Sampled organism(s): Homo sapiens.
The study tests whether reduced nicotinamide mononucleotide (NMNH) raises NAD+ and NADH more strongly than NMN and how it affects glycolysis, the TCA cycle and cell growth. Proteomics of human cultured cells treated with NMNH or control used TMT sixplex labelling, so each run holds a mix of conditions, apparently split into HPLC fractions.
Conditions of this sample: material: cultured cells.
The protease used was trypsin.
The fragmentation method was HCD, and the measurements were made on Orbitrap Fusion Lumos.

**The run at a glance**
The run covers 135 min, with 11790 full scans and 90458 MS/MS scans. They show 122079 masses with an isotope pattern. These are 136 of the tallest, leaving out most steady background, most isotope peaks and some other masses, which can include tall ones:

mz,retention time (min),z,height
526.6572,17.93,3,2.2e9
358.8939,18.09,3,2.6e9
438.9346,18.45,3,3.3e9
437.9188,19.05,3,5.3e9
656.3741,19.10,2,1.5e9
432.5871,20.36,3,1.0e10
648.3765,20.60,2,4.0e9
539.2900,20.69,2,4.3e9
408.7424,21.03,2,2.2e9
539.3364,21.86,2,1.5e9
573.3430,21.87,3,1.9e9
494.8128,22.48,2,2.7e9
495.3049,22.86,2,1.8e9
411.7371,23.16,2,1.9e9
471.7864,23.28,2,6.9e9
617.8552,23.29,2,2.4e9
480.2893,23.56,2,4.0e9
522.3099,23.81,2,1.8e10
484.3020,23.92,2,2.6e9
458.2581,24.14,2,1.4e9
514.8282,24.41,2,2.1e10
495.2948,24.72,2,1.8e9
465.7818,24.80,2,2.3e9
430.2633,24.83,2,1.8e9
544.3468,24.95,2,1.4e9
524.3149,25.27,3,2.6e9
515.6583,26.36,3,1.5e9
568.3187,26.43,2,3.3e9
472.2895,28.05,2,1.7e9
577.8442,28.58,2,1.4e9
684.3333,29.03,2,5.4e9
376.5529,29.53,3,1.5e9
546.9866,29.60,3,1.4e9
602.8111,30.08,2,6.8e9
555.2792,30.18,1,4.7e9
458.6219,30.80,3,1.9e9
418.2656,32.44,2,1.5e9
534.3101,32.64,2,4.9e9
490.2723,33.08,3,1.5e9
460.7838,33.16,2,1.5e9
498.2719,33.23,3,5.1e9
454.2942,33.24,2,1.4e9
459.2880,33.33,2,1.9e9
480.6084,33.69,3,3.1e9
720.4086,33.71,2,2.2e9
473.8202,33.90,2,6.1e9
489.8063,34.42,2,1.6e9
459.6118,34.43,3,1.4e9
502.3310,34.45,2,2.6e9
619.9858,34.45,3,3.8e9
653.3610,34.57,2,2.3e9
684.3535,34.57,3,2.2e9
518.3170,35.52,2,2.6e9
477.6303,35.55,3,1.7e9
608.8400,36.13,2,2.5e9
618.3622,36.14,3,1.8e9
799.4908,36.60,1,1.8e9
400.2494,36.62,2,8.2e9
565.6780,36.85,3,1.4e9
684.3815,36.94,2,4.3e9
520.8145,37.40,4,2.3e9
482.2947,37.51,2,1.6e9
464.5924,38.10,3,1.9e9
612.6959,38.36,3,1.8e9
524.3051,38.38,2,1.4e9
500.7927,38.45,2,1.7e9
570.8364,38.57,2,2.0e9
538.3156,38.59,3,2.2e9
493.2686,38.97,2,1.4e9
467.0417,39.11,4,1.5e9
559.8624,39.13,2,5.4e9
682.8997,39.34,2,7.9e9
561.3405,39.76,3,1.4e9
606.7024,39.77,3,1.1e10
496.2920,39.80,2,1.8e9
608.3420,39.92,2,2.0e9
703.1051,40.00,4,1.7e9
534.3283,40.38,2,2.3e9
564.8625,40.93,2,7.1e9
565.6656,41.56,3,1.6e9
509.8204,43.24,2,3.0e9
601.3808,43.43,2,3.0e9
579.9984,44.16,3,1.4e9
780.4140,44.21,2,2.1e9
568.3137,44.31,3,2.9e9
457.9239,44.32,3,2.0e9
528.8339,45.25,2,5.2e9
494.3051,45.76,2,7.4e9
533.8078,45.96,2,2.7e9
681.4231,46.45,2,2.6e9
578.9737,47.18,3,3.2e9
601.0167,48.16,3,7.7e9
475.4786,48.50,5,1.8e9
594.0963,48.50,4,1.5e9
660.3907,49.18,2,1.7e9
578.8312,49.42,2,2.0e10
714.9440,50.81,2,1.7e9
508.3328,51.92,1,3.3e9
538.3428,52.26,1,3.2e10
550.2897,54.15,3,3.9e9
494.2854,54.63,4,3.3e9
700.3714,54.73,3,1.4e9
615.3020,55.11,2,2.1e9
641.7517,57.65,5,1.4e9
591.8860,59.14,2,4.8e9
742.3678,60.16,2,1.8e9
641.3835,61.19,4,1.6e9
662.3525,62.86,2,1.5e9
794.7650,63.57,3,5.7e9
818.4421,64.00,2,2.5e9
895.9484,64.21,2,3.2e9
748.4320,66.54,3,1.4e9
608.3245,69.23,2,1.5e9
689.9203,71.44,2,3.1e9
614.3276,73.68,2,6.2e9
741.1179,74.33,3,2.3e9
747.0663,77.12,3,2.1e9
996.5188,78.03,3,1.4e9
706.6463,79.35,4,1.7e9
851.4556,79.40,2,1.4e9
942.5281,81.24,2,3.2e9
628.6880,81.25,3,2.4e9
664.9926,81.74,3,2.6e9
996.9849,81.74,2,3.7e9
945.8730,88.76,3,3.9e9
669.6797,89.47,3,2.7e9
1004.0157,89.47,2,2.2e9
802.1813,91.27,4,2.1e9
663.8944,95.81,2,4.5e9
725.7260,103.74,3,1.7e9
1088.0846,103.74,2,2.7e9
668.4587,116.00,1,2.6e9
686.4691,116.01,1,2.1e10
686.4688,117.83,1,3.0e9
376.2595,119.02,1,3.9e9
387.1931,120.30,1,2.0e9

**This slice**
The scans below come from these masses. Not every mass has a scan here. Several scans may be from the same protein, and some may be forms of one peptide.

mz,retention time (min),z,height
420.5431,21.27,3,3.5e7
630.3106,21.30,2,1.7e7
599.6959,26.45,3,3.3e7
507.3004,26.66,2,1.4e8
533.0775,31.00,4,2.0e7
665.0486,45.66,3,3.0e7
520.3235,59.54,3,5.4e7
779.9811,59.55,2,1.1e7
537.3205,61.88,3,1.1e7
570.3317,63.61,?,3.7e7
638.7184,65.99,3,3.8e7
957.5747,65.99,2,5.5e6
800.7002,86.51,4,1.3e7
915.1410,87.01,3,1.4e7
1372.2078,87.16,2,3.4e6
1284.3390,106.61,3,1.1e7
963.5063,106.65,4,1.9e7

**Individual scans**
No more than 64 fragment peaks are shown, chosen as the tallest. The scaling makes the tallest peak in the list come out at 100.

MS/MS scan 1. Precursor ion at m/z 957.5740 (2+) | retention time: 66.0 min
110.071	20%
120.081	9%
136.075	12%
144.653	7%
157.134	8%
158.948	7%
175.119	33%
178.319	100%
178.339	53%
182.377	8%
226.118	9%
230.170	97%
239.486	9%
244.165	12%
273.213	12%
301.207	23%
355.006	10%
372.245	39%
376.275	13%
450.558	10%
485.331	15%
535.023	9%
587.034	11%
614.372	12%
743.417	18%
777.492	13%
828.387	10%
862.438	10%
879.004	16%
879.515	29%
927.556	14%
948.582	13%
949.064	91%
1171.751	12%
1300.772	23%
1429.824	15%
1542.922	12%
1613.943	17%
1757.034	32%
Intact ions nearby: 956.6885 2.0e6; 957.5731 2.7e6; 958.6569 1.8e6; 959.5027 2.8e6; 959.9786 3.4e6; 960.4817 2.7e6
ID: [TMT6plex]-AALEELVK[TMT6plex]LQGER
Posterior probability: 99%
Protein: Histidine--tRNA ligase, cytoplasmic (HARS1, P12081)
Fragment assignments:
230.17 tag ion
949.06 prec-NH3++
372.25 b2
175.12 y1
1300.77 y9
301.21 b1
743.42 b5
1613.94 y12
1429.82 y10
485.33 b3
948.58 prec-H2O++
777.49 b10++
1542.92 y11
273.21 a1
614.37 b4
1171.75 y8

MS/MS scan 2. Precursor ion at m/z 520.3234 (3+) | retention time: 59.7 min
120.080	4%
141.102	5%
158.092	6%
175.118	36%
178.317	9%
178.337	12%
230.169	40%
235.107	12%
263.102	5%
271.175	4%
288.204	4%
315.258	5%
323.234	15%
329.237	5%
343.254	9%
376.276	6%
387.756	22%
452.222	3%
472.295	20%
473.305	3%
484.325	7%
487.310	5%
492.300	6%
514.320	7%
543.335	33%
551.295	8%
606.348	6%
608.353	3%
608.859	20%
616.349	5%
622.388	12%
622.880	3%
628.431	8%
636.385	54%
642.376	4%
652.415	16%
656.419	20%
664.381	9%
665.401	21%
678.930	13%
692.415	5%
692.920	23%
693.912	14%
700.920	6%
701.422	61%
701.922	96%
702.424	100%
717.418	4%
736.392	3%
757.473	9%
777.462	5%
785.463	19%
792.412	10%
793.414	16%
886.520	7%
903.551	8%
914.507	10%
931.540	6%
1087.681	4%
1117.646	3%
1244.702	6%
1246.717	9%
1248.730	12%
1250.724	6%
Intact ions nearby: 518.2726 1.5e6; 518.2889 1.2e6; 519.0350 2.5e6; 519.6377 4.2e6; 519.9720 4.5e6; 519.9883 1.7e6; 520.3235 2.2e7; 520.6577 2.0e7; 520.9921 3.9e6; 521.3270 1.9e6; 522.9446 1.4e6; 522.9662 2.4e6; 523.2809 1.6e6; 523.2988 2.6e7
ID: [TMT6plex]-LEALEEK[TMT6plex]IR
Posterior probability: 99%
Protein: Histidine--tRNA ligase, cytoplasmic (HARS1, P12081)
Fragment assignments:
636.39 b7++
230.17 tag ion
175.12 y1
543.34 b3
692.92 b8++
387.76 y4++
656.42 b4
472.30 b2
608.86 y8++
785.46 b5
323.23 y3++
914.51 b6
757.47 y4-NH3
343.25 b1
903.55 y5
628.43 y3-NH3
514.32 prec-H2O+++
886.52 y5-NH3
158.09 y1-NH3
315.26 a1
616.35 internal EEK[TMT6plex]
288.20 y2
271.18 y2-NH3
1087.68 y7

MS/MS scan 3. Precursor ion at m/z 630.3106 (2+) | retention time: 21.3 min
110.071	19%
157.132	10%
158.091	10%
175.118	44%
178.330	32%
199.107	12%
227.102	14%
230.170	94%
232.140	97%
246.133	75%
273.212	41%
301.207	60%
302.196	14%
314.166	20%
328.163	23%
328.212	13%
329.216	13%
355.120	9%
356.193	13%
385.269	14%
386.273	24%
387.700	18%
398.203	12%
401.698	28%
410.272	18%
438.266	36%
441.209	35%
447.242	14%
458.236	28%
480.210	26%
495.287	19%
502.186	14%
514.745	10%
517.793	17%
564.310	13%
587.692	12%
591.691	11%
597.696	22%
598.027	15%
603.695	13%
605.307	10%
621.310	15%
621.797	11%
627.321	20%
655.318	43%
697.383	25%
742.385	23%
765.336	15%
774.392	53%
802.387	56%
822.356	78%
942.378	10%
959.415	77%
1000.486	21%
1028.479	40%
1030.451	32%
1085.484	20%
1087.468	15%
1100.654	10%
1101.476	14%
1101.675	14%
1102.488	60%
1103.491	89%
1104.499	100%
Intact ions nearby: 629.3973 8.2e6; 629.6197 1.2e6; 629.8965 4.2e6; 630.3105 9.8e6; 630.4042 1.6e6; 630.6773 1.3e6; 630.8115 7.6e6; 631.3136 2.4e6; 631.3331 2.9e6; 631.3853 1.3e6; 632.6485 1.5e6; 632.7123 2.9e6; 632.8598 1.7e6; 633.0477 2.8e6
ID: [TMT6plex]-AHGC[Carbamidomethyl]FPEGR
Posterior probability: 99%
Protein: Interferon regulatory factor 2-binding protein 2 (IRF2BP2, Q7Z5L9)
Fragment assignments:
232.14 y2
230.17 tag ion
822.36 y7
959.42 y8
301.21 b1
802.39 b5
774.39 a5
175.12 y1
655.32 b4
273.21 a1
1028.48 b7
438.27 b2
441.21 y4-NH3
458.24 y4
401.70 b5++
480.21 y8++
328.16 b4++
1000.49 a7
627.32 a4
495.29 b3
110.07 imm(H)
410.27 a2
621.31 prec-H2O++
765.34 y6
502.19 internal HGC[Carbamidomethyl]F
227.10 internal PE
199.11 internal PE-CO
621.80 prec-NH3++
158.09 y1-NH3
605.31 y5
514.75 b7++
355.12 internal HGC[Carbamidomethyl]

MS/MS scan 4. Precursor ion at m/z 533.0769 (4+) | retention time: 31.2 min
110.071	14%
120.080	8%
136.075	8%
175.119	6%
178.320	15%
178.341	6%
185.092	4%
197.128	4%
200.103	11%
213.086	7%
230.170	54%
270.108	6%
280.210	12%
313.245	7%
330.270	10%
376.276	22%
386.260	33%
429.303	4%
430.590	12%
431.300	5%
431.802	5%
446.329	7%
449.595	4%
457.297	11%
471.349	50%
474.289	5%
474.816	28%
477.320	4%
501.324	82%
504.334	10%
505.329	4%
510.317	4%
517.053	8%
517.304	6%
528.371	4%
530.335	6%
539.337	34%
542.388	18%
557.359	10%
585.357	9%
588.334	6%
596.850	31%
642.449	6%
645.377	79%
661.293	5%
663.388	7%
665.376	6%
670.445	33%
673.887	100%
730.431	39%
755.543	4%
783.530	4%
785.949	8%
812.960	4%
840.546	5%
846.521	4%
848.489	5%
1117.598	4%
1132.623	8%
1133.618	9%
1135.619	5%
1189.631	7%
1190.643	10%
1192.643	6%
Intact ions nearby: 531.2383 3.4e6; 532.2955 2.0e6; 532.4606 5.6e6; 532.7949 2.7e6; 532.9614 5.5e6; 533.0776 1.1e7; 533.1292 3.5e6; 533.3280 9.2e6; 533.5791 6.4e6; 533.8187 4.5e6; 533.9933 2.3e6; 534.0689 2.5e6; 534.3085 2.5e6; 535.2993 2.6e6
ID: LK[TMT6plex]AQLGPDESK[TMT6plex]QK[TMT6plex]
Posterior probability: 99%
Protein: Histidine--tRNA ligase, cytoplasmic (HARS1, P12081)
Fragment assignments:
673.89 y8++
645.38 y7++
230.17 tag ion
471.35 b2
730.43 y9++
539.34 y5++
670.45 b4
596.85 y6++
474.82 y4++
376.28 y1
542.39 b3
430.59 y7+++
200.10 internal AQ
557.36 internal K[TMT6plex]AQ
504.33 y2
785.95 y10-NH3++
213.09 internal PD
530.34 y5-H2O++
588.33 y6-NH3++
270.11 internal GPD
642.45 a4
665.38 y8-NH3++
840.55 b6
431.30 y3++
449.60 y8+++
783.53 b5
185.09 internal PD-CO
429.30 internal K[TMT6plex]A

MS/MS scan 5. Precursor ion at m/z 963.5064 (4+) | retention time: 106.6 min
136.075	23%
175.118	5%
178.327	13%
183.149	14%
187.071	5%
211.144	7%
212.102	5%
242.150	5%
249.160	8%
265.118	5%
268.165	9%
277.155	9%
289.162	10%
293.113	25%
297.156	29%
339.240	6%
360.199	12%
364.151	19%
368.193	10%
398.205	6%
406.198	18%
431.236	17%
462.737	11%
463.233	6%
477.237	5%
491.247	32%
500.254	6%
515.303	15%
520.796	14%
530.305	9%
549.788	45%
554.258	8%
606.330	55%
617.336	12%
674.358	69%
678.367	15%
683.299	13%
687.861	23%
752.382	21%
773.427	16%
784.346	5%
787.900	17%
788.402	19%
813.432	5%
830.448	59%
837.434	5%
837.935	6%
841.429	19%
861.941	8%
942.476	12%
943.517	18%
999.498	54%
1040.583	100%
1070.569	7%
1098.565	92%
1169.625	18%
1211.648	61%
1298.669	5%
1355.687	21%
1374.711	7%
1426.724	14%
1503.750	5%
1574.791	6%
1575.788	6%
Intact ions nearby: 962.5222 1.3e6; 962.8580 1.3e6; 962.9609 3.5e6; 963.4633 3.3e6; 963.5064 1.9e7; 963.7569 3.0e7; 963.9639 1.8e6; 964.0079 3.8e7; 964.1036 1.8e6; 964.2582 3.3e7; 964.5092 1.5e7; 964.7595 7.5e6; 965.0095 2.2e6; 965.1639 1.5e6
ID: [TMT6plex]-GLDYYTGVIYEAVLLQTPAQAGEEPLGVGSVAAGGR
Posterior probability: 99%
Protein: Histidine--tRNA ligase, cytoplasmic (HARS1, P12081)
Fragment assignments:
1040.58 y12
1098.57 b8
674.36 y8
1211.65 b9
830.45 y10
999.50 b7
297.16 internal PAQ
293.11 internal YE
136.08 imm(Y)
1355.69 y15
364.15 internal YEA
841.43 b5
1169.63 y13
406.20 internal IYE
431.24 y5
773.43 y9
678.37 b4
515.30 b3
183.15 internal PL-CO
520.80 y12++
1426.72 y16
360.20 y4
617.34 y7
942.48 b6
368.19 internal PAQA
289.16 y3
268.17 internal PLG
530.31 y6
277.16 internal IY
554.26 internal PAQAGE
249.16 internal IY-CO
861.94 y19++
1070.57 a8
1374.71 b10
211.14 internal PL
1575.79 b12 M+1
398.21 internal QTPA
1574.79 b12
1298.67 y14
1503.75 b11
477.24 internal IYEA
813.43 a5
175.12 y1
242.15 internal LQ
187.07 internal GE
265.12 internal YT

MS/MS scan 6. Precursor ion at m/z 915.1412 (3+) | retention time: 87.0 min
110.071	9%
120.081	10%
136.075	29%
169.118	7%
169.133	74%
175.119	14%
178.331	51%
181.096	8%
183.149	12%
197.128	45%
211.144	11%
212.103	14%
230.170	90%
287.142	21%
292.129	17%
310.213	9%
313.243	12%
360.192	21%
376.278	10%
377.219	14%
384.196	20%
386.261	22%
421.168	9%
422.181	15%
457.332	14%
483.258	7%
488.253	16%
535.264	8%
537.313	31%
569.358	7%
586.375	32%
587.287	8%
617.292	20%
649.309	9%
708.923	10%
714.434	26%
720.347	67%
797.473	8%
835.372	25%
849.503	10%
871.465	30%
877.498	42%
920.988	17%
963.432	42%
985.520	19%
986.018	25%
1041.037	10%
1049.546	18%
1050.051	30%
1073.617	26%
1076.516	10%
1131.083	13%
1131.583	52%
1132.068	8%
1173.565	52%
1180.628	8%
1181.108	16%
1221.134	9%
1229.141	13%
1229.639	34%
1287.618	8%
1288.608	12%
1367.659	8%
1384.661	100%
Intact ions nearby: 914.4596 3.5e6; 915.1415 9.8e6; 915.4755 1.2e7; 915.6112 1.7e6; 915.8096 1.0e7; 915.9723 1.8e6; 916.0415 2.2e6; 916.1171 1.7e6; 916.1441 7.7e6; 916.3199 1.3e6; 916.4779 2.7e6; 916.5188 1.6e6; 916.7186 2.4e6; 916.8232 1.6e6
ID: [Acetyl]-MLPVYQEVK[TMT6plex]PNPLQDANLC[Carbamidomethyl]SR
Posterior probability: 99%
Protein: ATP-binding cassette sub-family C member 4 (ABCC4, O15439)
Fragment assignments:
1384.66 y12
230.17 tag ion
720.35 y6
1173.57 y10
963.43 y8
1229.64 y19++ M+1
586.38 internal EVK[TMT6plex]
871.47 y13++
1050.05 y16++ M+1
136.08 imm(Y)
714.43 internal QEVK[TMT6plex]
986.02 y15++ M+1
835.37 y7
360.19 internal PVY
287.14 b2
384.20 b3
617.29 internal PVYQE
985.52 y15++
1049.55 y16++
488.25 internal PVYQ
422.18 y3
175.12 y1
1131.08 y17++
1229.14 y19++
1076.52 y9
1041.04 y16-NH3++
649.31 y5
310.21 internal LPV
1287.62 y11
535.26 y4
587.29 y10++
483.26 b4
569.36 internal K[TMT6plex]PN

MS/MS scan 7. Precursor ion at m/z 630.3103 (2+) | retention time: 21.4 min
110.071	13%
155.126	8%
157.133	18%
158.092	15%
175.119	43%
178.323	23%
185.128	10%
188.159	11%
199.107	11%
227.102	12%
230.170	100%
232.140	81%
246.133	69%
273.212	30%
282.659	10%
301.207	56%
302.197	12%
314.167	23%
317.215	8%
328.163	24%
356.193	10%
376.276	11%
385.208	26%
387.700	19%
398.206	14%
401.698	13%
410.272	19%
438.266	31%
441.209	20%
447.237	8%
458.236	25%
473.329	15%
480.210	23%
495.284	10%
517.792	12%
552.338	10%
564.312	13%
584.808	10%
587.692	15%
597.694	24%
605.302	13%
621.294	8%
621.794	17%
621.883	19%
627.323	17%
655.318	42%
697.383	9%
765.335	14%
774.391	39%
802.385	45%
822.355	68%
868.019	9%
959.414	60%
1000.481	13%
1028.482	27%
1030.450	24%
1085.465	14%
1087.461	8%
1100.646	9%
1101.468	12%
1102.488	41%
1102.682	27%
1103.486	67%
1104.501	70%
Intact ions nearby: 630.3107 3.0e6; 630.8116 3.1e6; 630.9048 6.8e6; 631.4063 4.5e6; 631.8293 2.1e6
The same precursor as scan 3 and at about the same time. The peaks in common include scan 3's y1, y2, y4, y5, y6, y7, y8 and y8++.
ID: [TMT6plex]-AHGC[Carbamidomethyl]FPEGR
Posterior probability: 99%
Protein: Interferon regulatory factor 2-binding protein 2 (IRF2BP2, Q7Z5L9)
Fragment assignments:
230.17 tag ion
232.14 y2
822.36 y7
959.41 y8
301.21 b1
802.39 b5
175.12 y1
655.32 b4
774.39 a5
438.27 b2
273.21 a1
1028.48 b7
458.24 y4
328.16 b4++
480.21 y8++
441.21 y4-NH3
410.27 a2
621.79 prec-NH3++
627.32 a4
158.09 y1-NH3
765.34 y6
110.07 imm(H)
605.30 y5
1000.48 a7
401.70 b5++
227.10 internal PE
199.11 internal PE-CO
495.28 b3

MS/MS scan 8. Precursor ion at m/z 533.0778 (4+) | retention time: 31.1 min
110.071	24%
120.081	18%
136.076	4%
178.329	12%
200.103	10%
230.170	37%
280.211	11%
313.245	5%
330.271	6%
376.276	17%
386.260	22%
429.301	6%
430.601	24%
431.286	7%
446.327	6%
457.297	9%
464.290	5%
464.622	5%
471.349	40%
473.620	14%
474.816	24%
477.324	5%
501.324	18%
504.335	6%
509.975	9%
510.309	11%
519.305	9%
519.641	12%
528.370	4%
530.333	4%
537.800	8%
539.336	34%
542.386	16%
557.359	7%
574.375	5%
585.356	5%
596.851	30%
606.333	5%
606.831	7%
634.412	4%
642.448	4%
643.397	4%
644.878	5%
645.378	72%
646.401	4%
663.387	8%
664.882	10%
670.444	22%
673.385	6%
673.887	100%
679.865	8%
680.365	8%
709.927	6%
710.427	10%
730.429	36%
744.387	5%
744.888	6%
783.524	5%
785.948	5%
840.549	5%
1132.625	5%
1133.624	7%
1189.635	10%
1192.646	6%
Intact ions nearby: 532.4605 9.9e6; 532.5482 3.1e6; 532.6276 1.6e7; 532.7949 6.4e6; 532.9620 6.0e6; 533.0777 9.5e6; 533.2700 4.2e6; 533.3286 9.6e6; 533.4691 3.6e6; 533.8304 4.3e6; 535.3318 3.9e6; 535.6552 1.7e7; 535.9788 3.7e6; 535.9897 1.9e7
Same precursor as scan 4 and at about the same time. The peaks in common include scan 4's y1, y2, y4++, y5++, y6++, y7++, y8++ and y9++.
ID: LK[TMT6plex]AQLGPDESK[TMT6plex]QK[TMT6plex]
Posterior probability: 99%
Protein: Histidine--tRNA ligase, cytoplasmic (HARS1, P12081)
Fragment assignments:
673.89 y8++
645.38 y7++
471.35 b2
230.17 tag ion
730.43 y9++
539.34 y5++
596.85 y6++
474.82 y4++
670.44 b4
376.28 y1
542.39 b3
200.10 internal AQ
664.88 y8-H2O++
557.36 internal K[TMT6plex]AQ
504.34 y2
429.30 internal K[TMT6plex]A
785.95 y10-NH3++
840.55 b6
783.52 b5
530.33 y5-H2O++
642.45 a4

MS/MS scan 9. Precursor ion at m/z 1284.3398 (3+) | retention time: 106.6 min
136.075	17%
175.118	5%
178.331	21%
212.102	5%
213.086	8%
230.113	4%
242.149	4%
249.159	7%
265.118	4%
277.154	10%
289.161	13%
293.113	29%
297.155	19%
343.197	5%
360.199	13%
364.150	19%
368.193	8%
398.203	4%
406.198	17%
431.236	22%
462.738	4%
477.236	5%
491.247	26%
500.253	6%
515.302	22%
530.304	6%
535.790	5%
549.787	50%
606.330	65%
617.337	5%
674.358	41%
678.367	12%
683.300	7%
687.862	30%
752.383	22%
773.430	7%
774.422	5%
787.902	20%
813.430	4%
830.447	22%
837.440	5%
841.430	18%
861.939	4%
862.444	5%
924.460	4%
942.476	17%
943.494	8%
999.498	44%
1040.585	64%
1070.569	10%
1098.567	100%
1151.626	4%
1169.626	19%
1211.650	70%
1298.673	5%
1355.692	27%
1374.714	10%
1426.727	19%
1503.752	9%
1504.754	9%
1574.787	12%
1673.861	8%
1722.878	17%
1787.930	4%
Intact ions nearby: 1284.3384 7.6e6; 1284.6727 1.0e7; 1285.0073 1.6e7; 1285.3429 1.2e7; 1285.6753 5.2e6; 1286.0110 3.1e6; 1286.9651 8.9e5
Same neutral mass as scan 5, at another charge and at about the same time. The peaks in common include scan 5's y9, y10, y12, y13, y14, y15, y16 and y19++.
ID: [TMT6plex]-GLDYYTGVIYEAVLLQTPAQAGEEPLGVGSVAAGGR
Posterior probability: 99%
Protein: Histidine--tRNA ligase, cytoplasmic (HARS1, P12081)
Fragment assignments:
1098.57 b8
1211.65 b9
1040.59 y12
999.50 b7
674.36 y8
293.11 internal YE
1355.69 y15
515.30 b3
830.45 y10
431.24 y5
364.15 internal YEA
1426.73 y16
297.16 internal PAQ
1169.63 y13
841.43 b5
406.20 internal IYE
136.08 imm(Y)
942.48 b6
1722.88 y19
360.20 y4
289.16 y3
1574.79 b12
678.37 b4
1070.57 a8
277.15 internal IY
1374.71 b10
1504.75 b11 M+1
1503.75 b11
1673.86 b13
368.19 internal PAQA
249.16 internal IY-CO
773.43 y9
530.30 y6
1298.67 y14
212.10 internal QT-H2O
477.24 internal IYEA
175.12 y1
343.20 internal LQT
862.44 y19++ M+1
617.34 y7
230.11 internal QT
265.12 internal YT
861.94 y19++
924.46 b6-H2O
1151.63 y13-H2O
813.43 a5
398.20 internal QTPA
242.15 internal LQ

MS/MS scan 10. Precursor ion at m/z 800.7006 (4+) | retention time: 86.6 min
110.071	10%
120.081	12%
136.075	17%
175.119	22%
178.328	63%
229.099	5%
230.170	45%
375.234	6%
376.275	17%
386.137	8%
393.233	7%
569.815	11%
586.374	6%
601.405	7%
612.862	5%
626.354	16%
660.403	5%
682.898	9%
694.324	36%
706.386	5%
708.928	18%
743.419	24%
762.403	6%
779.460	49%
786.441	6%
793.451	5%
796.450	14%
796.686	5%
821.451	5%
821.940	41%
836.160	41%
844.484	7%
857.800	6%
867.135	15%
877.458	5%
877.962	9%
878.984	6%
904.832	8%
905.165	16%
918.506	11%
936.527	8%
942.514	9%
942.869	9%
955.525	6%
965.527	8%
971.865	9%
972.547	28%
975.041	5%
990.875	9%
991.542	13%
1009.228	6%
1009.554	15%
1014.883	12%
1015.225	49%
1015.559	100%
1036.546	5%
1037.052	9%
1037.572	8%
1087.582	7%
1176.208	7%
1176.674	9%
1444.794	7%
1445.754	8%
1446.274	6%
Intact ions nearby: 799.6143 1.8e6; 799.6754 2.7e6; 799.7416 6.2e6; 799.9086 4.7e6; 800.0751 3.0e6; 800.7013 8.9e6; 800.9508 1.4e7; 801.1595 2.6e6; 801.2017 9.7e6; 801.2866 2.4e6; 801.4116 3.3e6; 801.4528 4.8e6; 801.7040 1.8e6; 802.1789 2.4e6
ID: [TMT6plex]-YGEDSK[TMT6plex]LIYDLK[TMT6plex]DQGGELLSLR
Posterior probability: 99%
Protein: Histidine--tRNA ligase, cytoplasmic (HARS1, P12081)
Fragment assignments:
779.46 y12++
230.17 tag ion
821.94 b10++
836.16 y18+++
694.32 b4
972.55 y9
743.42 b13+++
175.12 y1
136.08 imm(Y)
905.17 b18+++ M+1
626.35 b7++
1009.55 b21+++ M+1
867.14 b17+++
796.45 prec-NH3++++
918.51 y14++
569.82 b6++
682.90 b8++
942.51 b19+++
936.53 y21+++
904.83 b18+++
601.41 y5
844.48 y8
1087.58 y10
393.23 b1
1009.23 b21+++
955.53 y9-NH3
375.23 y3
586.37 internal DLK[TMT6plex]
975.04 y15++

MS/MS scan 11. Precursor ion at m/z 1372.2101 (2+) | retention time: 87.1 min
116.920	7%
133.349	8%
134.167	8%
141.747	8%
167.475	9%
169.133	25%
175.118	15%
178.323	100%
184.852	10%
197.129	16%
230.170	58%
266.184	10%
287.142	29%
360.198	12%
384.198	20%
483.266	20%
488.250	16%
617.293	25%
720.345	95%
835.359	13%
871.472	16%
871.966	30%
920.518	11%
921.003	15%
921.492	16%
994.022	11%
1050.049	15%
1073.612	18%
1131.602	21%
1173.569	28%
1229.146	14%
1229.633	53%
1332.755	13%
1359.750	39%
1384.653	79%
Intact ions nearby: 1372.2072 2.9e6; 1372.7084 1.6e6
Same neutral mass as scan 6, at another charge and at about the same time. The peaks in common include that scan's b4, y1, y6, y7, y10, y12, y13++ and y19++.
ID: [Acetyl]-MLPVYQEVK[TMT6plex]PNPLQDANLC[Carbamidomethyl]SR
Posterior probability: 99%
Protein: ATP-binding cassette sub-family C member 4 (ABCC4, O15439)
Fragment assignments:
720.35 y6
1384.65 y12
230.17 tag ion
1359.75 b9
871.97 y13++ M+1
287.14 b2
1173.57 y10
169.13 internal PV-CO
617.29 internal PVYQE
483.27 b4
384.20 b3
197.13 internal PV
488.25 internal PVYQ
871.47 y13++
921.00 y14++
175.12 y1
1229.15 y19++
835.36 y7

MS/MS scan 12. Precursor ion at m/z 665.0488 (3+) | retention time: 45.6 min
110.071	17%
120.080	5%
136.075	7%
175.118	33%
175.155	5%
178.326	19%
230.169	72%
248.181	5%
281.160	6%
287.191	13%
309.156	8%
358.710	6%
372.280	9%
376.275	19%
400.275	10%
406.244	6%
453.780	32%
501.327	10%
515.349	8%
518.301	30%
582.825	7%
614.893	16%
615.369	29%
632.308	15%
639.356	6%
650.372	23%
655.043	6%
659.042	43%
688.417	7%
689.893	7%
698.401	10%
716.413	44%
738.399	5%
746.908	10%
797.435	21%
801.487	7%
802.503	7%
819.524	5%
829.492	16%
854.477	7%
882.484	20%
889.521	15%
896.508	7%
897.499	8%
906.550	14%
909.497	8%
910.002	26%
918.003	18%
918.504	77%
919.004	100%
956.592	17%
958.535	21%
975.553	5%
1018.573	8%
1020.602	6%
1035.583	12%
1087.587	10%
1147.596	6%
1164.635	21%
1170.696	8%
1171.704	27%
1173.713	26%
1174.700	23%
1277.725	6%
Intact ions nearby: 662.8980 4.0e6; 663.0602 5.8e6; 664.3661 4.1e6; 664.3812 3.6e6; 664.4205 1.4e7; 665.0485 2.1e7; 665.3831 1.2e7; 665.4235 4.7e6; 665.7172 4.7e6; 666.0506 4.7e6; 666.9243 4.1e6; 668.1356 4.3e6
ID: [TMT6plex]-GITNTLEESSSLK[TMT6plex]R
Posterior probability: 99%
Protein: DNA excision repair protein ERCC-5 (ERCC5, P28715)
Fragment assignments:
230.17 tag ion
716.41 b5
659.04 prec-H2O+++
175.12 y1
453.78 y6++
518.30 y7++
615.37 b4
910.00 b13++
958.54 b7
797.44 y12++
1164.64 y8
829.49 b6
889.52 y6-NH3
906.55 y6
287.19 b1
1035.58 y7
501.33 b3
1087.59 b8
698.40 b5-H2O
400.28 b2
746.91 y11++
372.28 a2
1018.57 y7-NH3
515.35 y2-NH3
802.50 y5-NH3
582.83 y8++
688.42 a5
689.89 y10++
639.36 y9++
1147.60 y8-NH3
1277.73 y9
819.52 y5
738.40 y11-NH3++

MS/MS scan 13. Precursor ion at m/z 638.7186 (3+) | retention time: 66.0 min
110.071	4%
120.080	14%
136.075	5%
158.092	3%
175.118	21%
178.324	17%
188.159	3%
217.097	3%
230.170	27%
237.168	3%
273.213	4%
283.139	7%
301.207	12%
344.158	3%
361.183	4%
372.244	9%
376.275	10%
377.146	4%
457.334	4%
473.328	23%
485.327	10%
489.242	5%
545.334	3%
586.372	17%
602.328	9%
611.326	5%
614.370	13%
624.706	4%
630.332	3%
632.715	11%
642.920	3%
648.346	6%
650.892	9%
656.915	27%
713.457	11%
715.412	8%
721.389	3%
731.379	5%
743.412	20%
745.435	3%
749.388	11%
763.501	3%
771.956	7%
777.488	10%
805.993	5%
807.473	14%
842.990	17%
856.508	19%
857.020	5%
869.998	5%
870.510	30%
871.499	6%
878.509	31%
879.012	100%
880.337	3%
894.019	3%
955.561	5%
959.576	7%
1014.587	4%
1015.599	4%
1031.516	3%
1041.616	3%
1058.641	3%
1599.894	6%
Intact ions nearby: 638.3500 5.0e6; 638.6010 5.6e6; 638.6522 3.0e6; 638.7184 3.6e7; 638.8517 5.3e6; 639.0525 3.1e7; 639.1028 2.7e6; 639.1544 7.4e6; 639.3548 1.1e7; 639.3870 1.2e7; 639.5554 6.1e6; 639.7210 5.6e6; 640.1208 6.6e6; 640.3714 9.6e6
The same neutral mass as scan 1, in a different charge state and at about the same time. Recurring here: scan 1's b1, b2, b3, b4, b5, b10++ and y1.
ID: [TMT6plex]-AALEELVK[TMT6plex]LQGER
Posterior probability: 99%
Protein: Histidine--tRNA ligase, cytoplasmic (HARS1, P12081)
Fragment assignments:
870.51 b12++
230.17 tag ion
656.92 b8++
175.12 y1
743.41 b5
856.51 b6
586.37 y8++
807.47 y12++
614.37 b4
301.21 b1
632.72 prec-H2O+++
713.46 b9++
485.33 b3
777.49 b10++
650.89 y9++
372.24 b2
602.33 y5
715.41 y10++
771.96 y11++
959.58 y6
489.24 y4
805.99 b11++
955.56 b7
361.18 y3
457.33 a3
273.21 a1
1058.64 y7
158.09 y1-NH3
1041.62 y7-NH3
344.16 y3-NH3

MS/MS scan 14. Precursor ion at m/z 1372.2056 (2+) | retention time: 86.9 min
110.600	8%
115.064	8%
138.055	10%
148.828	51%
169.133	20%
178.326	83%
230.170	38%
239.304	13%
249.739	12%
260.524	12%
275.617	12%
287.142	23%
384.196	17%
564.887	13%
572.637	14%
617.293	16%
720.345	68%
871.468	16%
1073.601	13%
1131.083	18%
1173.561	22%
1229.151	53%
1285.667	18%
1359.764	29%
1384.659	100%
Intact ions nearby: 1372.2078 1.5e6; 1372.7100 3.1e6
The same neutral mass as scan 6, at another charge and at about the same time. Recurring here: scan 6's b2, b3, y6, y10, y12, y13++, y17++ and y19++.
ID: [Acetyl]-MLPVYQEVK[TMT6plex]PNPLQDANLC[Carbamidomethyl]SR
Posterior probability: 90%
Protein: ATP-binding cassette sub-family C member 4 (ABCC4, O15439)
Fragment assignments:
1384.66 y12
720.35 y6
1229.15 y19++
230.17 tag ion
1359.76 b9
287.14 b2
1173.56 y10
1285.67 y20++
1131.08 y17++
384.20 b3
871.47 y13++
617.29 internal PVYQE

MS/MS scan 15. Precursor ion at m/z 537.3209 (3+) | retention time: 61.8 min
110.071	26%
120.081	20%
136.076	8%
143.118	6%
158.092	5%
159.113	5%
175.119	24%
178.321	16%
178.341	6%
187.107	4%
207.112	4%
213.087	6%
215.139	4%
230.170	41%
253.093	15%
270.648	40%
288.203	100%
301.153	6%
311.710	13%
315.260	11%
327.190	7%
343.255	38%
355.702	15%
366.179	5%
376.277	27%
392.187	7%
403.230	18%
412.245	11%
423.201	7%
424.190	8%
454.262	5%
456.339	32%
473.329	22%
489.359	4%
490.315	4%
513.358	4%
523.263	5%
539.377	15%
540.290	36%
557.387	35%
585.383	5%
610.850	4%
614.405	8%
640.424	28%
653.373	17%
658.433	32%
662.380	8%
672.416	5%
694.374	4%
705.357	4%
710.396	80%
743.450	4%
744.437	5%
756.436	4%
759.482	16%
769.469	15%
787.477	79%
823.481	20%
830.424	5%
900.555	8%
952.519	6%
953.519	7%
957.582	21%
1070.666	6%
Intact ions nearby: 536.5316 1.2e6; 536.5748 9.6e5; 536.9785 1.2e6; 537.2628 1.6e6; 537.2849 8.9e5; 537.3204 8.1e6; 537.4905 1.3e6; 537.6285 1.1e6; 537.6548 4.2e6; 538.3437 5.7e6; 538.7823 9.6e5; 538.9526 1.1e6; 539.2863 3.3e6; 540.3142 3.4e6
ID: [TMT6plex]-ILTTEIGLHDLR
Posterior probability: 99%
Protein: ATP-binding cassette sub-family C member 4 (ABCC4, O15439)
Fragment assignments:
288.20 y2
710.40 y6
787.48 b5
230.17 tag ion
270.65 y4++
343.26 b1
540.29 y4
557.39 b3
456.34 b2
658.43 b4
640.42 b4-H2O
110.07 imm(H)
175.12 y1
957.58 b7
823.48 y7
403.23 y3
653.37 y5
759.48 a5
355.70 y6++
539.38 b3-H2O
769.47 b5-H2O
253.09 internal HD
315.26 a1
412.25 y7++
900.56 b6
423.20 internal GLHD
327.19 y5++
953.52 y8 M+1
1070.67 b8
952.52 y8
366.18 internal LHD
158.09 y1-NH3
523.26 y4-NH3
215.14 internal LT

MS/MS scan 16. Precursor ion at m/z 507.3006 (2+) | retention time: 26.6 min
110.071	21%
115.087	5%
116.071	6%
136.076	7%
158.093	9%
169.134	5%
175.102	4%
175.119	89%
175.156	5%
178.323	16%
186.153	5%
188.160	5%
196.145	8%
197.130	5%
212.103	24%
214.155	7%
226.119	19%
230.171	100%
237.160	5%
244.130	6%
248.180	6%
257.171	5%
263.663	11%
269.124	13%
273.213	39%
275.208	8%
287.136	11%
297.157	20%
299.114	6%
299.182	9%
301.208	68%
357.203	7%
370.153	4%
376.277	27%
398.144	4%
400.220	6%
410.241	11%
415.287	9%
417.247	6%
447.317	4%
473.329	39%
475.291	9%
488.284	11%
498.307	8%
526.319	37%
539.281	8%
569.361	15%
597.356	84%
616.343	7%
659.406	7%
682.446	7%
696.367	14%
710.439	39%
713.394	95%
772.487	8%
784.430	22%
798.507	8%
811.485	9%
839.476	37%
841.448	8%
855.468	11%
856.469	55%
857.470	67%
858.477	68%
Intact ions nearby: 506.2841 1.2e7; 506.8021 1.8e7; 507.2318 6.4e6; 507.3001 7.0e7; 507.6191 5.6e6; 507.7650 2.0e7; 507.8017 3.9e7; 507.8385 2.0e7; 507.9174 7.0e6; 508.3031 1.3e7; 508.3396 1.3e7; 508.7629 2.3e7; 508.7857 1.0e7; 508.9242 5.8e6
ID: [TMT6plex]-APQALER
Posterior probability: 99%
Protein: Interferon regulatory factor 2-binding protein 2 (IRF2BP2, Q7Z5L9)
Fragment assignments:
230.17 tag ion
713.39 y6
175.12 y1
597.36 b4
301.21 b1
273.21 a1
710.44 b5
526.32 b3
839.48 b6
297.16 internal PQA
226.12 internal PQ
569.36 a4
696.37 y6-NH3
287.14 y2-NH3
488.28 y4
410.24 internal PQAL
158.09 y1-NH3
811.49 a6
539.28 internal PQALE
616.34 y5
357.20 y6++
682.45 a5
400.22 y3-NH3
417.25 y3

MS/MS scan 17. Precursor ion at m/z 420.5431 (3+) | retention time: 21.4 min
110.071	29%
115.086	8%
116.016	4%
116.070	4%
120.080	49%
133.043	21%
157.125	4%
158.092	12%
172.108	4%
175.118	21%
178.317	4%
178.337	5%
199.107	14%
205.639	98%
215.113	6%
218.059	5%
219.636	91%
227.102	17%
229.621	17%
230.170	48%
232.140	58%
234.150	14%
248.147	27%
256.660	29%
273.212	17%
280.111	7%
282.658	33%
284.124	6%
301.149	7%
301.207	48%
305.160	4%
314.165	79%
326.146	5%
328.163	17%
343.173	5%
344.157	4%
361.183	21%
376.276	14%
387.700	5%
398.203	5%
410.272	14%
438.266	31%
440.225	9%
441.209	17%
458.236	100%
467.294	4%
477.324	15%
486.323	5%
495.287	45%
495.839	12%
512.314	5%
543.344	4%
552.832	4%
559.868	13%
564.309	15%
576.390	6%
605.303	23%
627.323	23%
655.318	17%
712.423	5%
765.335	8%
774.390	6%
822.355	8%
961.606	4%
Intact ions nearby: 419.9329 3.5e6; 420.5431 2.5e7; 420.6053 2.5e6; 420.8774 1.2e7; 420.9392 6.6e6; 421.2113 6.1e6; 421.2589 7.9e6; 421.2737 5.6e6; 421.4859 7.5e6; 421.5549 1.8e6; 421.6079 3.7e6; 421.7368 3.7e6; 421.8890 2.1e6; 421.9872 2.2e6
Same neutral mass as scan 3, in a different charge state and at about the same time. The peaks in common include that scan's b4, b4++, y1, y2, y4, y5, y6 and y7.
ID: [TMT6plex]-AHGC[Carbamidomethyl]FPEGR
Posterior probability: 99%
Protein: Interferon regulatory factor 2-binding protein 2 (IRF2BP2, Q7Z5L9)
Fragment assignments:
458.24 y4
219.64 b2++
232.14 y2
120.08 imm(F)
301.21 b1
230.17 tag ion
495.29 b3
438.27 b2
110.07 imm(H)
248.15 b3++
605.30 y5
627.32 a4
175.12 y1
133.04 imm(C(cam))
361.18 y3
227.10 internal PE
655.32 b4
273.21 a1
229.62 y4++
328.16 b4++
441.21 y4-NH3
410.27 a2
199.11 internal PE-CO
158.09 y1-NH3
440.23 y4-H2O
822.36 y7
765.34 y6
215.11 y2-NH3
284.12 internal PEG
218.06 internal GC[Carbamidomethyl]
343.17 y3-H2O
467.29 a3
344.16 y3-NH3

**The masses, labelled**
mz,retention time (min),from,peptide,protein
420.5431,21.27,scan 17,[TMT6plex]-AHGC[Carbamidomethyl]FPEGR,IRF2BP2
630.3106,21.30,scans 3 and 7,[TMT6plex]-AHGC[Carbamidomethyl]FPEGR,IRF2BP2
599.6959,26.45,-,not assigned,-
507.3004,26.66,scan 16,[TMT6plex]-APQALER,IRF2BP2
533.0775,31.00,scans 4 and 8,LK[TMT6plex]AQLGPDESK[TMT6plex]QK[TMT6plex],HARS1
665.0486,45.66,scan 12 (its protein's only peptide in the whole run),[TMT6plex]-GITNTLEESSSLK[TMT6plex]R,ERCC5 (rests on one peptide)
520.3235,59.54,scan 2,[TMT6plex]-LEALEEK[TMT6plex]IR,HARS1
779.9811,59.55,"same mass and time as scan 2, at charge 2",[TMT6plex]-LEALEEK[TMT6plex]IR,HARS1
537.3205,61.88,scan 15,[TMT6plex]-ILTTEIGLHDLR,ABCC4
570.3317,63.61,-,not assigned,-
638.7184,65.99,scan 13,[TMT6plex]-AALEELVK[TMT6plex]LQGER,HARS1
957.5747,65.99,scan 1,[TMT6plex]-AALEELVK[TMT6plex]LQGER,HARS1
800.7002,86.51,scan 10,[TMT6plex]-YGEDSK[TMT6plex]LIYDLK[TMT6plex]DQGGELLSLR,HARS1
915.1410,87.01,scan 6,[Acetyl]-MLPVYQEVK[TMT6plex]PNPLQDANLC[Carbamidomethyl]SR,ABCC4
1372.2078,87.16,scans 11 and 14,[Acetyl]-MLPVYQEVK[TMT6plex]PNPLQDANLC[Carbamidomethyl]SR,ABCC4
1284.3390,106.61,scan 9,[TMT6plex]-GLDYYTGVIYEAVLLQTPAQAGEEPLGVGSVAAGGR,HARS1
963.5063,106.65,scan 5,[TMT6plex]-GLDYYTGVIYEAVLLQTPAQAGEEPLGVGSVAAGGR,HARS1

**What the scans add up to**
- Scans 1, 2, 4, 5, 8, 9, 10 and 13: 5 peptides of Histidine--tRNA ligase, cytoplasmic (HARS1, P12081). These scans cover residues 5-17, 41-53, 107-128, 327-362 and 397-405 of its 509 residues.
- Scans 3, 7, 16 and 17: 2 peptides of Interferon regulatory factor 2-binding protein 2 (IRF2BP2, Q7Z5L9). These scans cover residues 62-70 and 110-116 of its 587 residues.
- Scans 6, 11, 14 and 15: 2 peptides of ATP-binding cassette sub-family C member 4 (ABCC4, O15439). These scans cover residues 1-21 and 1103-1114 of its 1325 residues.